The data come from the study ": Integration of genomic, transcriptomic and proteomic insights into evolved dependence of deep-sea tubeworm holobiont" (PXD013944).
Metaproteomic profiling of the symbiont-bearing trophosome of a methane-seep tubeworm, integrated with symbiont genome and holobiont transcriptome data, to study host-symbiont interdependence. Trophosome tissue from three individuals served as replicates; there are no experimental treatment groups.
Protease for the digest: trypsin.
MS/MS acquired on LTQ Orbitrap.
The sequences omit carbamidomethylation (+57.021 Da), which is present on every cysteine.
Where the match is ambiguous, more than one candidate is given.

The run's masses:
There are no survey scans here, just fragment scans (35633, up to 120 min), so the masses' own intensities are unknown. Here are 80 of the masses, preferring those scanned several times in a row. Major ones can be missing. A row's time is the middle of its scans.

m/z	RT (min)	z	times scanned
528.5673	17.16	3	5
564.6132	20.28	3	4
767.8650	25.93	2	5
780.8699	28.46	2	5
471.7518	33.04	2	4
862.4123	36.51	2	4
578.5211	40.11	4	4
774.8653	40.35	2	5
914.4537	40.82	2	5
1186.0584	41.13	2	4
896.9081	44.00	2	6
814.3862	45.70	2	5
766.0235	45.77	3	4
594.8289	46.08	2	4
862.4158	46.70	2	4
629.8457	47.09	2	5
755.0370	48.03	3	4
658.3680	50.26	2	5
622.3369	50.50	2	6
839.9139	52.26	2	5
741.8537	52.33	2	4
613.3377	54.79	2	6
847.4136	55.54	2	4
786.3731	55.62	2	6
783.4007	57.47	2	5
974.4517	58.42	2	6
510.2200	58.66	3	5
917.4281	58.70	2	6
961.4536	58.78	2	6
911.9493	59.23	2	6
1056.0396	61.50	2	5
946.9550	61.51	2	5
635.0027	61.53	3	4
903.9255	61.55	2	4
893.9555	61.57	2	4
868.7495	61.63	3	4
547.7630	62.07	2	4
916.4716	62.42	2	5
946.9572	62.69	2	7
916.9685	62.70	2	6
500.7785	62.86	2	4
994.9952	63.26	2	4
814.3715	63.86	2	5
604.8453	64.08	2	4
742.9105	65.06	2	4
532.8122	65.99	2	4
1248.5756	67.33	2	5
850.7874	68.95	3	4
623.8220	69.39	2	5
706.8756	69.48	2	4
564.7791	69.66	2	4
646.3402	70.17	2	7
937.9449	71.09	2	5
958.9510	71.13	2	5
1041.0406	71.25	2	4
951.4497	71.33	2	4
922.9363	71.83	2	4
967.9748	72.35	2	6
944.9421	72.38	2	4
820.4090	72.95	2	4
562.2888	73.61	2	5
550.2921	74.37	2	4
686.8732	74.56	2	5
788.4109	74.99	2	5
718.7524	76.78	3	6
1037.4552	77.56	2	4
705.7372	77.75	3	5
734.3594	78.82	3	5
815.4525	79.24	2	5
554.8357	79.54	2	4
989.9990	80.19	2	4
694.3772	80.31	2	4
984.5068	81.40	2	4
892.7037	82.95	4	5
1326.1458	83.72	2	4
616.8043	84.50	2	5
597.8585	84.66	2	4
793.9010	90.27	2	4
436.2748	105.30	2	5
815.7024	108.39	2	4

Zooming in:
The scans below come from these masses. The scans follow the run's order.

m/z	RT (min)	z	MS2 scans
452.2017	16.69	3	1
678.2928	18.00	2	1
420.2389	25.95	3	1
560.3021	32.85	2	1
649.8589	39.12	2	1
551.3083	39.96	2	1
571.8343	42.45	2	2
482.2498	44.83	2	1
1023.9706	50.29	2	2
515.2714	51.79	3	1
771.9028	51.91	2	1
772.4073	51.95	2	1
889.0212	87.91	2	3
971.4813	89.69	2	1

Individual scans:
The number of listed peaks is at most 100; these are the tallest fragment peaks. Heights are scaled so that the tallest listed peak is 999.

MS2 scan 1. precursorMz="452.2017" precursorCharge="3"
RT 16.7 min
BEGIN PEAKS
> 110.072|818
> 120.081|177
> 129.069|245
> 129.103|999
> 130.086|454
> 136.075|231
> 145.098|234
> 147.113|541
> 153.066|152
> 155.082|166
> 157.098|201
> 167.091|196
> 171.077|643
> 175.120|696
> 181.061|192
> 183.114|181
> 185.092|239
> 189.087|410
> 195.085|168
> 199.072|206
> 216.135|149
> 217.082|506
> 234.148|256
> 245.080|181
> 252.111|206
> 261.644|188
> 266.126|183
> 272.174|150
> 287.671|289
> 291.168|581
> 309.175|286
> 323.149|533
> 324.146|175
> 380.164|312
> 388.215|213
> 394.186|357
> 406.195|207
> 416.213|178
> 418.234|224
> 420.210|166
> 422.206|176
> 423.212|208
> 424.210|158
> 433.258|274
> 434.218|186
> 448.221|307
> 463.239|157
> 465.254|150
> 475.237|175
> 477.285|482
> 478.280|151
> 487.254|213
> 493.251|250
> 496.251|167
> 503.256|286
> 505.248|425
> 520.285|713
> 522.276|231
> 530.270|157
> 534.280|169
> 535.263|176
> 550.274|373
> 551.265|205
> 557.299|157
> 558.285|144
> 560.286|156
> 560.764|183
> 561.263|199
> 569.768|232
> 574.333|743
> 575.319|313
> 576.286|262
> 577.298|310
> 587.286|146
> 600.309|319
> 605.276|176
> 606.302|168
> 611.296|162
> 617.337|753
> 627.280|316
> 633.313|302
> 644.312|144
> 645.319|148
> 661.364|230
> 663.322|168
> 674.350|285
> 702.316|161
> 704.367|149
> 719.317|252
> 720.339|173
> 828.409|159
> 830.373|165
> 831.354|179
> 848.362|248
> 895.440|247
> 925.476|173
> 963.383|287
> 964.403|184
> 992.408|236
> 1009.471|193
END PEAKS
Candidate: TDENGERFDGSK (prob. 0.99)
Identified fragments:
129.10,y1-H2O
291.17,y3
147.11,y1
217.08,b2
130.09,y1-NH3
505.25,y9++
189.09,a2
627.28,y11++
448.22,y8++
234.15,y2
895.44,y8
569.77,y10++
406.20,y4
199.07,b2-H2O
561.26,y10-NH3++
1009.47,y9
560.76,y10-H2O++
120.08,F immonium
535.26,y5-H2O
195.09,y4-NH3++
216.14,y2-H2O

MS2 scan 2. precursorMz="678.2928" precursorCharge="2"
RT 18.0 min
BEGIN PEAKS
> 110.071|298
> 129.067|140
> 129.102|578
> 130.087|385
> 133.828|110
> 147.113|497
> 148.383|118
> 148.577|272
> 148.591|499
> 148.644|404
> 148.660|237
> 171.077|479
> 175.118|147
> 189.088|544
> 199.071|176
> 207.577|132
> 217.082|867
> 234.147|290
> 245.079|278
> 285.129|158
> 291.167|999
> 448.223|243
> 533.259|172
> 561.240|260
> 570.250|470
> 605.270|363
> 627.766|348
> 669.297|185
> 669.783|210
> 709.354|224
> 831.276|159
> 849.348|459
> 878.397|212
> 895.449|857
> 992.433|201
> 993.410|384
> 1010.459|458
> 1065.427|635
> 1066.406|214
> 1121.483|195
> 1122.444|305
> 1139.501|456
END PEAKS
Compared with scan 1, this peptide measures about 0.99 Da heavier. Recurring here: scan 1's b2, y1, y2, y3 and y8++. Moved by the same mass, divided by the ion's charge: that scan's y9 to 1010.46, y10++ to 570.25, y11++ to 627.77.
Candidate: TDEN[Deamidated]GERFDGSK (prob. 0.98)
Identified fragments:
291.17,y3
217.08,b2
1065.43,b9
129.10,y1-H2O
189.09,a2
147.11,y1
570.25,y10++
1010.46,y9
1139.50,y10
130.09,y1-NH3
993.41,y9-NH3
627.77,y11++
1122.44,b10
234.15,y2
245.08,DE internal
561.24,y10-H2O++
448.22,y8++
709.35,y6
878.40,y8-NH3
669.78,precursor-NH3++
992.43,y9-H2O
1121.48,y10-H2O
669.30,precursor-H2O++
199.07,b2-H2O

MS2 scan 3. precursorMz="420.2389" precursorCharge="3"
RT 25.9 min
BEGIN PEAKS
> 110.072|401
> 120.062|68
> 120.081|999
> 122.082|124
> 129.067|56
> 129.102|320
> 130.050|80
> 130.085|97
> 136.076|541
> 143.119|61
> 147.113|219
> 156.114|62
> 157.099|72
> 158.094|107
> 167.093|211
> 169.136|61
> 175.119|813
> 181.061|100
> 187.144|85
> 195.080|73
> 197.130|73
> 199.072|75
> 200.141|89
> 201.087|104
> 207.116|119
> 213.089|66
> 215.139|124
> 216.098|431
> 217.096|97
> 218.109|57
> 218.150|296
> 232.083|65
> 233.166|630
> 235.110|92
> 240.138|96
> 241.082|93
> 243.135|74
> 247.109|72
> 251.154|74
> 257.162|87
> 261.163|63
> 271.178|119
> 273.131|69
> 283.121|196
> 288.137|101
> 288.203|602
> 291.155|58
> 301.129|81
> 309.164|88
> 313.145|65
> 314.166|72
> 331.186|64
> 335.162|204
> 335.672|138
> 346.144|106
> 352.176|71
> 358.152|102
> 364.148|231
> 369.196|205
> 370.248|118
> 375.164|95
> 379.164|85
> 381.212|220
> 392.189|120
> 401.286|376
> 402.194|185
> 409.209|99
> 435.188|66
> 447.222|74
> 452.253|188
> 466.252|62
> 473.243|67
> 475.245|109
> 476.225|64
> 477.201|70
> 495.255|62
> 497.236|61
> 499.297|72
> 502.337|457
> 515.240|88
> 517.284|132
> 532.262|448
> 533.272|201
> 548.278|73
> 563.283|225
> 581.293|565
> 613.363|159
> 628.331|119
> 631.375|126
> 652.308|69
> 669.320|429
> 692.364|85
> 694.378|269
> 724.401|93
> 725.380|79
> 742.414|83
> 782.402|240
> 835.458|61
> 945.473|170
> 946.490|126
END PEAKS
Candidate: KQLEEETILR (prob. 0.99)
Identified fragments:
120.08,b2-H2O++
175.12,y1
288.20,y2
502.34,y4
401.29,y3
613.36,y5-H2O
631.38,y5
271.18,y2-NH3
628.33,b5
370.25,b3
158.09,y1-NH3
240.14,b2-NH3
257.16,b2
742.41,y6-H2O
499.30,b4

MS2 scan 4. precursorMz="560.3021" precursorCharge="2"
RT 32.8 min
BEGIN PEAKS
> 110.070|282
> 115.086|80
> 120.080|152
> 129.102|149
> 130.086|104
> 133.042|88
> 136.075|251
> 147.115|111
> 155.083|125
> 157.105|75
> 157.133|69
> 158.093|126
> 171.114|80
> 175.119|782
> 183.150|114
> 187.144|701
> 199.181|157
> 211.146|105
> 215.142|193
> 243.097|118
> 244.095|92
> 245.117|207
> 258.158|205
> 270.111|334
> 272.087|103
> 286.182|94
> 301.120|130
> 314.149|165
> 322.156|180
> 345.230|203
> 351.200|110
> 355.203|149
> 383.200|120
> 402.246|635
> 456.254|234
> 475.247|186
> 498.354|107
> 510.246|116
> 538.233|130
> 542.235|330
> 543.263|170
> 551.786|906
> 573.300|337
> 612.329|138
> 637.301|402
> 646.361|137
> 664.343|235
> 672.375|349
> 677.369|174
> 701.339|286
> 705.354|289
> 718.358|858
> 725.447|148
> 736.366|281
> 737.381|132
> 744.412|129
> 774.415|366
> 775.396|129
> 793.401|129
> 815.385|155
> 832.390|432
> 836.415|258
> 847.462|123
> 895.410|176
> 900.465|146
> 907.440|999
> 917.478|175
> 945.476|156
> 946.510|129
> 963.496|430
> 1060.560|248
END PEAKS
Candidate: RGIEFDNLR (prob. 0.60); alternatively anything else (prob. 0.40)
Identified fragments:
551.79,precursor-NH3++
718.36,b6
175.12,y1
402.25,y3
832.39,b7
963.50,y8
701.34,b6-NH3
664.34,y5
456.25,b4
945.48,b8
120.08,F immonium
158.09,y1-NH3

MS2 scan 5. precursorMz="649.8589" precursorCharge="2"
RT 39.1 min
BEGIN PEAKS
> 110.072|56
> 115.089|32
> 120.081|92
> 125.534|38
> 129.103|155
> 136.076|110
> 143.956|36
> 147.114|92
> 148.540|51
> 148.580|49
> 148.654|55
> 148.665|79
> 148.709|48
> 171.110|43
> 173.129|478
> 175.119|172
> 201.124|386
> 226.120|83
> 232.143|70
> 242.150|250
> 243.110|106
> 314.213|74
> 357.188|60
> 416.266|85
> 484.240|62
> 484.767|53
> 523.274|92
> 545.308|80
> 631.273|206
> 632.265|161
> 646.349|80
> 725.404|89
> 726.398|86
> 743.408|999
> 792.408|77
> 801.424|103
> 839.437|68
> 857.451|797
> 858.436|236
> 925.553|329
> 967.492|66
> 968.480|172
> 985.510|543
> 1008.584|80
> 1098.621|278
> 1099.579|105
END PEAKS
Candidate: SIIQNPTELQR (prob. 0.99)
Identified fragments:
743.41,y6
857.45,y7
985.51,y8
173.13,a2
201.12,b2
242.15,IQ internal
968.48,y8-NH3
175.12,y1
243.11,QN internal
725.40,y6-H2O
416.27,y3
646.35,y5
545.31,y4
314.21,b3
839.44,y7-H2O
967.49,y8-H2O

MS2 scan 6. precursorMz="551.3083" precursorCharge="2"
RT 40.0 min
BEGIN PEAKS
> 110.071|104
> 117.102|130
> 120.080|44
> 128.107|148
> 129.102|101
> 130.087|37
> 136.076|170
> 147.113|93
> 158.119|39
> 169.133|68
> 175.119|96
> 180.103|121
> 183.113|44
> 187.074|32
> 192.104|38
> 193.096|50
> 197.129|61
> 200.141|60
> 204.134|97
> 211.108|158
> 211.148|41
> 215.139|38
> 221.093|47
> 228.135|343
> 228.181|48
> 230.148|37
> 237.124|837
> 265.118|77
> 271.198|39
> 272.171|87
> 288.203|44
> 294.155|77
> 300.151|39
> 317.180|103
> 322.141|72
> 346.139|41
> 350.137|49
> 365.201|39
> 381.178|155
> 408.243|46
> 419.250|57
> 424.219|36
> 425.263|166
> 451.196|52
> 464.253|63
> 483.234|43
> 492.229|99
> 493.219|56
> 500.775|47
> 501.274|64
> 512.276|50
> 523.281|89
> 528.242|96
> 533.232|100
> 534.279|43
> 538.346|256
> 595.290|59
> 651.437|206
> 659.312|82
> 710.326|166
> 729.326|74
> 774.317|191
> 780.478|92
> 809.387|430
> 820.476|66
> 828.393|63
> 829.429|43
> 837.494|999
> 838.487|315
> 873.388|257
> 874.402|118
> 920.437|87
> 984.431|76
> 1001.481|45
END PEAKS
Candidate: TYGEILHLR (prob. 0.99)
Identified fragments:
837.49,y7
237.12,a2
538.35,y4
651.44,y5
136.08,Y immonium
425.26,y3
110.07,H immonium
175.12,y1
780.48,y6
265.12,b2
322.14,b3
820.48,y7-NH3
464.25,b8++
419.25,y7++
350.14,YGE internal
288.20,y2

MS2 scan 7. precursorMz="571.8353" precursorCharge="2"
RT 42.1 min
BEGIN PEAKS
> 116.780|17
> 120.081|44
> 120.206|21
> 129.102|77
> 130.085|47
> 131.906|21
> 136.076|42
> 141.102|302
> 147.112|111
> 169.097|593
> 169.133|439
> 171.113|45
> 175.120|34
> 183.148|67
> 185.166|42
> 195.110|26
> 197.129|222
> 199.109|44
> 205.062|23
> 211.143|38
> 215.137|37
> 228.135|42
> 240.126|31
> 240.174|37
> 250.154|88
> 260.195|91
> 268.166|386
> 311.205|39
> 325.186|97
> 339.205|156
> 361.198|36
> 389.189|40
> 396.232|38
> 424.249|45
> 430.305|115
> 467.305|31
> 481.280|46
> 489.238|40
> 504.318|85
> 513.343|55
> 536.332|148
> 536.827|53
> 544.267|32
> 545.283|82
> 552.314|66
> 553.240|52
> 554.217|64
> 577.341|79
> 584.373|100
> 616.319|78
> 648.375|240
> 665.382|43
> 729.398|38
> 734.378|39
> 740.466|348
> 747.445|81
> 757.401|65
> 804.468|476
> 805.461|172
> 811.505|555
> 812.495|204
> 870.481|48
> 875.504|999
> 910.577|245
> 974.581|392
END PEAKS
Candidate: APVAGVAM[Oxidation]GLIK (prob. 0.99)
Identified fragments:
875.50,y9
169.10,b2
811.51,y9-CH4SO
804.47,y8
169.13,PV-CO internal
974.58,y10
268.17,b3
740.47,y8-CH4SO
141.10,a2
910.58,y10-CH4SO
648.38,y6
197.13,PV internal
339.21,b4
430.31,y4
147.11,y1
325.19,PVAG internal
260.20,y2
250.15,b3-H2O
747.45,y7
577.34,y5
129.10,y1-H2O
513.34,y5-CH4SO
130.09,y1-NH3
171.11,VA internal
228.14,VAG internal
389.19,AM[Oxidation]GL internal
396.23,b5
240.17,a3

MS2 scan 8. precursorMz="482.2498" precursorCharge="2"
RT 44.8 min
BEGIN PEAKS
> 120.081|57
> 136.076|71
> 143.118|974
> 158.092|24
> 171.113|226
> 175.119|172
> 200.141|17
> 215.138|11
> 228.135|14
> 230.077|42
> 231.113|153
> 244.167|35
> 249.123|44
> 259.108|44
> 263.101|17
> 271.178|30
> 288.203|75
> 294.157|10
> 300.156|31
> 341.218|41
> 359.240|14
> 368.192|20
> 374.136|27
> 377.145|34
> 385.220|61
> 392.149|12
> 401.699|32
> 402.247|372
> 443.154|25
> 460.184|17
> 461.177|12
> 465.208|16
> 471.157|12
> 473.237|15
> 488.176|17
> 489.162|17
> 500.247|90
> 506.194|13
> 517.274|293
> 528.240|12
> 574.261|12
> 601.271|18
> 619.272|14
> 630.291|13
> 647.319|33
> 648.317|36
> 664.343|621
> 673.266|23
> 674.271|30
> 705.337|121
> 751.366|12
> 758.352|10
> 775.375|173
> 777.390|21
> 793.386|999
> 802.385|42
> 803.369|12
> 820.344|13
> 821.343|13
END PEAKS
Candidate: GIEFDNLR (prob. 0.99)
Identified fragments:
793.39,y6
143.12,a2
664.34,y5
402.25,y3
517.27,y4
171.11,b2
775.38,y6-H2O
175.12,y1
500.25,y4-NH3
288.20,y2
385.22,y3-NH3
120.08,F immonium
230.08,DN internal
377.15,FDN internal
647.32,y5-NH3
300.16,b3
271.18,y2-NH3
374.14,EFD-H2O internal
158.09,y1-NH3
263.10,FD internal
200.14,NL-CO internal
228.14,NL internal
392.15,EFD internal

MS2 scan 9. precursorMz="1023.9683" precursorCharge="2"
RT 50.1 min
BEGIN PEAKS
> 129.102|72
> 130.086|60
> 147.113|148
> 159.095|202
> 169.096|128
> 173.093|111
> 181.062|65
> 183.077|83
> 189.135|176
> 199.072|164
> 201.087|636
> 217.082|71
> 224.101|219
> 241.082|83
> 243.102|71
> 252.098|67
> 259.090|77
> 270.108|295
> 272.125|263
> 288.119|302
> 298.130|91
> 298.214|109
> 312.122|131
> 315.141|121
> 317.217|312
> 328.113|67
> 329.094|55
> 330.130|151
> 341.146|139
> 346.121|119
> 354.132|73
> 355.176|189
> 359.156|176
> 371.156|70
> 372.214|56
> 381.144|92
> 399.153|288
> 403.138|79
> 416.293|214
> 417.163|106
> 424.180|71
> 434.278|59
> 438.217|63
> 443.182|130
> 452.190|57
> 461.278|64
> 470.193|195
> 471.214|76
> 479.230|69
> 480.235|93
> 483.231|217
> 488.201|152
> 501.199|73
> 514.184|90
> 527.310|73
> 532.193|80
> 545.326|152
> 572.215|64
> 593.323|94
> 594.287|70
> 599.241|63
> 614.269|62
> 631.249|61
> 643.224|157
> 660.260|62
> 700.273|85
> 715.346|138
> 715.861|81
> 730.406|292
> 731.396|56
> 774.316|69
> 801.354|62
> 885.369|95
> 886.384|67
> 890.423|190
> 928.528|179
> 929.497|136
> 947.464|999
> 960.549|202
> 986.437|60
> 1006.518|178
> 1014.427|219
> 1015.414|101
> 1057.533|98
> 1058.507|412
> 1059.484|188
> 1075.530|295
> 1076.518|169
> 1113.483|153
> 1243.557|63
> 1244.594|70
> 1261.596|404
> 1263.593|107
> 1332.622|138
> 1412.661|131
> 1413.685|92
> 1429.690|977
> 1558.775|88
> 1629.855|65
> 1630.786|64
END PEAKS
Candidate: ESAEAEPAWQGCGQEVGLK via the M+1 peak (prob. 0.99)
Identified fragments:
947.46,y9
1429.69,y13
201.09,AE internal
1058.51,y10-NH3
1261.60,y11
317.22,y3
288.12,b3
270.11,b3-H2O
1075.53,y10
730.41,y7
399.15,b4-H2O
272.13,AEA internal
416.29,y4
470.19,b5-H2O
890.42,y8
355.18,PAW internal
359.16,SAEA internal
199.07,b2-H2O
545.33,y5
488.20,b5
330.13,EAE internal
147.11,y1
715.35,y13++
1332.62,y12
1412.66,y13-NH3
169.10,PA internal
346.12,QGC internal
173.09,AE-CO internal
417.16,b4
183.08,AE-H2O internal
532.19,WQGC internal
403.14,QGCG internal
527.31,y5-H2O
129.10,y1-H2O
217.08,b2
1244.59,y11-NH3
599.24,b6-H2O
130.09,y1-NH3

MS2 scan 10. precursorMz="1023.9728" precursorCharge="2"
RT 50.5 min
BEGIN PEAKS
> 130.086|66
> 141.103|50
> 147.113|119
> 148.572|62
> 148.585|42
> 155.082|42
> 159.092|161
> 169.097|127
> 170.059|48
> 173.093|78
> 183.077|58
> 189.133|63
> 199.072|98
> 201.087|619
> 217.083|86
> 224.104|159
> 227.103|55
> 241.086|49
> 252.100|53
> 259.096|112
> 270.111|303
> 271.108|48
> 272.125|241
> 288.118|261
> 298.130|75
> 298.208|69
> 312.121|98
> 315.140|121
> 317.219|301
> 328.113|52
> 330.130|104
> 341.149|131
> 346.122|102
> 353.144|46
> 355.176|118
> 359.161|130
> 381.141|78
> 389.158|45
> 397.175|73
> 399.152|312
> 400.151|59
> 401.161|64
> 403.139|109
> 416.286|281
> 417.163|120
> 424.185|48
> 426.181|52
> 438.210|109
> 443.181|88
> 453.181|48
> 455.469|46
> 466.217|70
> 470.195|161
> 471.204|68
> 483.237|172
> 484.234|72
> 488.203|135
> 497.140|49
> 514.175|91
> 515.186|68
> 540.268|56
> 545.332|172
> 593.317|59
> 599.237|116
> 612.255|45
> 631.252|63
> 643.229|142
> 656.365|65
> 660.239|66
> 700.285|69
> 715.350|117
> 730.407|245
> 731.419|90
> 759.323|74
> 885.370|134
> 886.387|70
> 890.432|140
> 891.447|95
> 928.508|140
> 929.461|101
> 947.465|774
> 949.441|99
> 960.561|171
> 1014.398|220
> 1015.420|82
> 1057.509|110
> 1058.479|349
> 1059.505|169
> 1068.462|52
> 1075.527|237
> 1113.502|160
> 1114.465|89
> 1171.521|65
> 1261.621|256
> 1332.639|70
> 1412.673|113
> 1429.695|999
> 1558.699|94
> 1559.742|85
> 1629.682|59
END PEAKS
Candidate: ESAEAEPAWQGCGQEVGLK via the M+1 peak (prob. 0.99)
Identified fragments:
1429.70,y13
947.47,y9
201.09,AE internal
1058.48,y10-NH3
399.15,b4-H2O
270.11,b3-H2O
317.22,y3
416.29,y4
288.12,b3
1261.62,y11
730.41,y7
272.13,AEA internal
1075.53,y10
483.24,PAWQ internal
545.33,y5
159.09,W immonium
470.20,b5-H2O
890.43,y8
488.20,b5
169.10,PA internal
417.16,b4
147.11,y1
355.18,PAW internal
715.35,y13++
599.24,b6-H2O
1412.67,y13-NH3
1057.51,y10-H2O
403.14,QGCG internal
330.13,EAE internal
929.46,y9-H2O
199.07,b2-H2O
312.12,EAE-H2O internal
217.08,b2
173.09,AE-CO internal
1332.64,y12
700.29,PAWQGC internal
130.09,y1-NH3
656.37,y6-NH3
183.08,AE-H2O internal
227.10,EP internal
141.10,PA-CO internal

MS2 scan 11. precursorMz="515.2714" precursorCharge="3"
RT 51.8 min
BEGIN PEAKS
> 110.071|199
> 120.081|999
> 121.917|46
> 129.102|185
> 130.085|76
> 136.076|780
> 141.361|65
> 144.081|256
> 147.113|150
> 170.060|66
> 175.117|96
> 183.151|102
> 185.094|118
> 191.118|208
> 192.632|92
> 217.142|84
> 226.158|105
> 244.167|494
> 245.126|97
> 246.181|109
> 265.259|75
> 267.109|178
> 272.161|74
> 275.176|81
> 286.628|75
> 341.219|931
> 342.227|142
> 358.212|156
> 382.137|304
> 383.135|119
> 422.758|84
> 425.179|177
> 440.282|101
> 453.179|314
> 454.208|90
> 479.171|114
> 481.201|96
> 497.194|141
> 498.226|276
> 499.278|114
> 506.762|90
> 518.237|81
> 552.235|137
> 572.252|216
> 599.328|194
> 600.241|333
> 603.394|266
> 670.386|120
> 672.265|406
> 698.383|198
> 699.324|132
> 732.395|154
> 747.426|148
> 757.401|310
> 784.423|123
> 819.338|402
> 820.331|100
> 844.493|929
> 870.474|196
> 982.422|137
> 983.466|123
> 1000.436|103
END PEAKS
Candidate: FADEHVPGSPFLVK via the M+1 peak (prob. 0.75); alternatively anything else (prob. 0.25)
Identified fragments:
120.08,F immonium
844.49,y8
600.24,b5
382.14,DEH internal
603.39,y5
572.25,a5
191.12,a2
110.07,H immonium
129.10,y1-H2O
358.21,PFL internal
147.11,y1
747.43,y7
699.32,b6
246.18,y2
481.20,DEHV internal
422.76,y8++
130.09,y1-NH3

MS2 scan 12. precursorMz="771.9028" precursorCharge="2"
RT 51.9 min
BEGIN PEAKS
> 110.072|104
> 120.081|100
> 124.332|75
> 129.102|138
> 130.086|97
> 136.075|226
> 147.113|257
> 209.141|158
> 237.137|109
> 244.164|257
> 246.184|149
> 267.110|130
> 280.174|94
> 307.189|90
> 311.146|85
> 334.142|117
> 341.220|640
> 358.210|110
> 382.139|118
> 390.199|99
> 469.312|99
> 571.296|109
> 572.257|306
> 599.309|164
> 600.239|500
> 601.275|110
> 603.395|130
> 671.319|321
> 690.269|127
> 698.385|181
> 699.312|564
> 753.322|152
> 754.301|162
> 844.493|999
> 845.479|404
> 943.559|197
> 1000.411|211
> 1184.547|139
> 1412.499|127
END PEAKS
Candidate: FADEHVPGSPFLVK (prob. 0.99)
Identified fragments:
844.49,y8
699.31,b6
600.24,b5
671.32,a6
147.11,y1
943.56,y9
209.14,HV-CO internal
246.18,y2
1184.55,b11
129.10,y1-H2O
267.11,EH internal
603.40,y5
382.14,DEH internal
334.14,b3
237.14,HV internal
110.07,H immonium
120.08,F immonium
130.09,y1-NH3

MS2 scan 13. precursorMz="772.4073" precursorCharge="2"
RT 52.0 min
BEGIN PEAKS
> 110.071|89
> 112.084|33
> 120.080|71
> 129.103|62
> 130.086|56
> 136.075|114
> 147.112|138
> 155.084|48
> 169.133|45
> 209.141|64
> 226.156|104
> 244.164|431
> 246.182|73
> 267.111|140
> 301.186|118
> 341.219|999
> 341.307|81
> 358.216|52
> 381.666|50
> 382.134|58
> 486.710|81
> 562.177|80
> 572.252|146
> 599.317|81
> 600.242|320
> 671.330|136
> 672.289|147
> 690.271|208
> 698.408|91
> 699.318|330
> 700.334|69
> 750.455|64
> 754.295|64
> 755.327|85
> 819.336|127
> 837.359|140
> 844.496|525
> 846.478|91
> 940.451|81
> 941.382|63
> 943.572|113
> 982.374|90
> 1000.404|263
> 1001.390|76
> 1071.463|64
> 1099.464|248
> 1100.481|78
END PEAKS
Candidate: FADEHVPGSPFLVK via the M+1 peak (prob. 0.75); alternatively anything else (prob. 0.25)
Identified fragments:
844.50,y8
699.32,b6
600.24,b5
572.25,a5
147.11,y1
943.57,y9
110.07,H immonium
599.32,PGSPFL internal
246.18,y2
120.08,F immonium
129.10,y1-H2O
130.09,y1-NH3
358.22,PFL internal

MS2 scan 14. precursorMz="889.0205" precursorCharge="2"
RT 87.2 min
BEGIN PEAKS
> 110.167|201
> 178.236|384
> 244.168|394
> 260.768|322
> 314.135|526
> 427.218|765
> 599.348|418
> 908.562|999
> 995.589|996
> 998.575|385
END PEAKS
Candidate: LGAPSELISPLVQNLPK via the M+1 peak (prob. 0.90)
Identified fragments:
908.56,y8
995.59,y9
427.22,PSEL internal
314.14,PSE internal
599.35,y5
244.17,y2

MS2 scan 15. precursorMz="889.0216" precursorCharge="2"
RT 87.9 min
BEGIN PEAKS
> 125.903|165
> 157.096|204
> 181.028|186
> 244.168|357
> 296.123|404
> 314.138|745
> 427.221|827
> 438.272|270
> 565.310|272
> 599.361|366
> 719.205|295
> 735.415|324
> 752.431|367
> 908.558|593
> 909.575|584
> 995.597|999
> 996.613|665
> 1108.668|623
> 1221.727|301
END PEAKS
Candidate: LGAPSELISPLVQNLPK via the M+1 peak (prob. 0.90)
Identified fragments:
995.60,y9
427.22,PSEL internal
314.14,PSE internal
1108.67,y10
908.56,y8
599.36,y5
244.17,y2
438.27,PLVQ internal

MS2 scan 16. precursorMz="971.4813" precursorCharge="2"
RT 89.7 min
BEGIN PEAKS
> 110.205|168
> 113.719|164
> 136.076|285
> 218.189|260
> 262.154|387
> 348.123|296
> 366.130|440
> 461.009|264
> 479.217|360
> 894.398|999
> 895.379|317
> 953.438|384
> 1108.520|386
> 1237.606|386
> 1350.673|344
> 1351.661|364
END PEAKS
Candidate: DSYLILETLPQEYDSR (prob. 0.90)
Identified fragments:
894.40,y7
366.13,b3
262.15,y2
1108.52,y9
479.22,b4
1350.67,y11
348.12,b3-H2O
136.08,Y immonium

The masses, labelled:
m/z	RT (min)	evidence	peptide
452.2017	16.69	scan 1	TDENGERFDGSK
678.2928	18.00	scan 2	TDEN[Deamidated]GERFDGSK
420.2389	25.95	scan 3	KQLEEETILR
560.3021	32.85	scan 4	RGIEFDNLR (uncertain)
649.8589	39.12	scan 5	SIIQNPTELQR
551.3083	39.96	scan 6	TYGEILHLR
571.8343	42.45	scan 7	APVAGVAM[Oxidation]GLIK
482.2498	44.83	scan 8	GIEFDNLR
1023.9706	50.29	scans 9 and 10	ESAEAEPAWQGCGQEVGLK via the M+1 peak
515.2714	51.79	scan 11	FADEHVPGSPFLVK via the M+1 peak (uncertain)
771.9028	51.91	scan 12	FADEHVPGSPFLVK
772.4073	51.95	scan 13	FADEHVPGSPFLVK via the M+1 peak (uncertain)
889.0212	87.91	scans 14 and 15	LGAPSELISPLVQNLPK via the M+1 peak
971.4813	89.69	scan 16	DSYLILETLPQEYDSR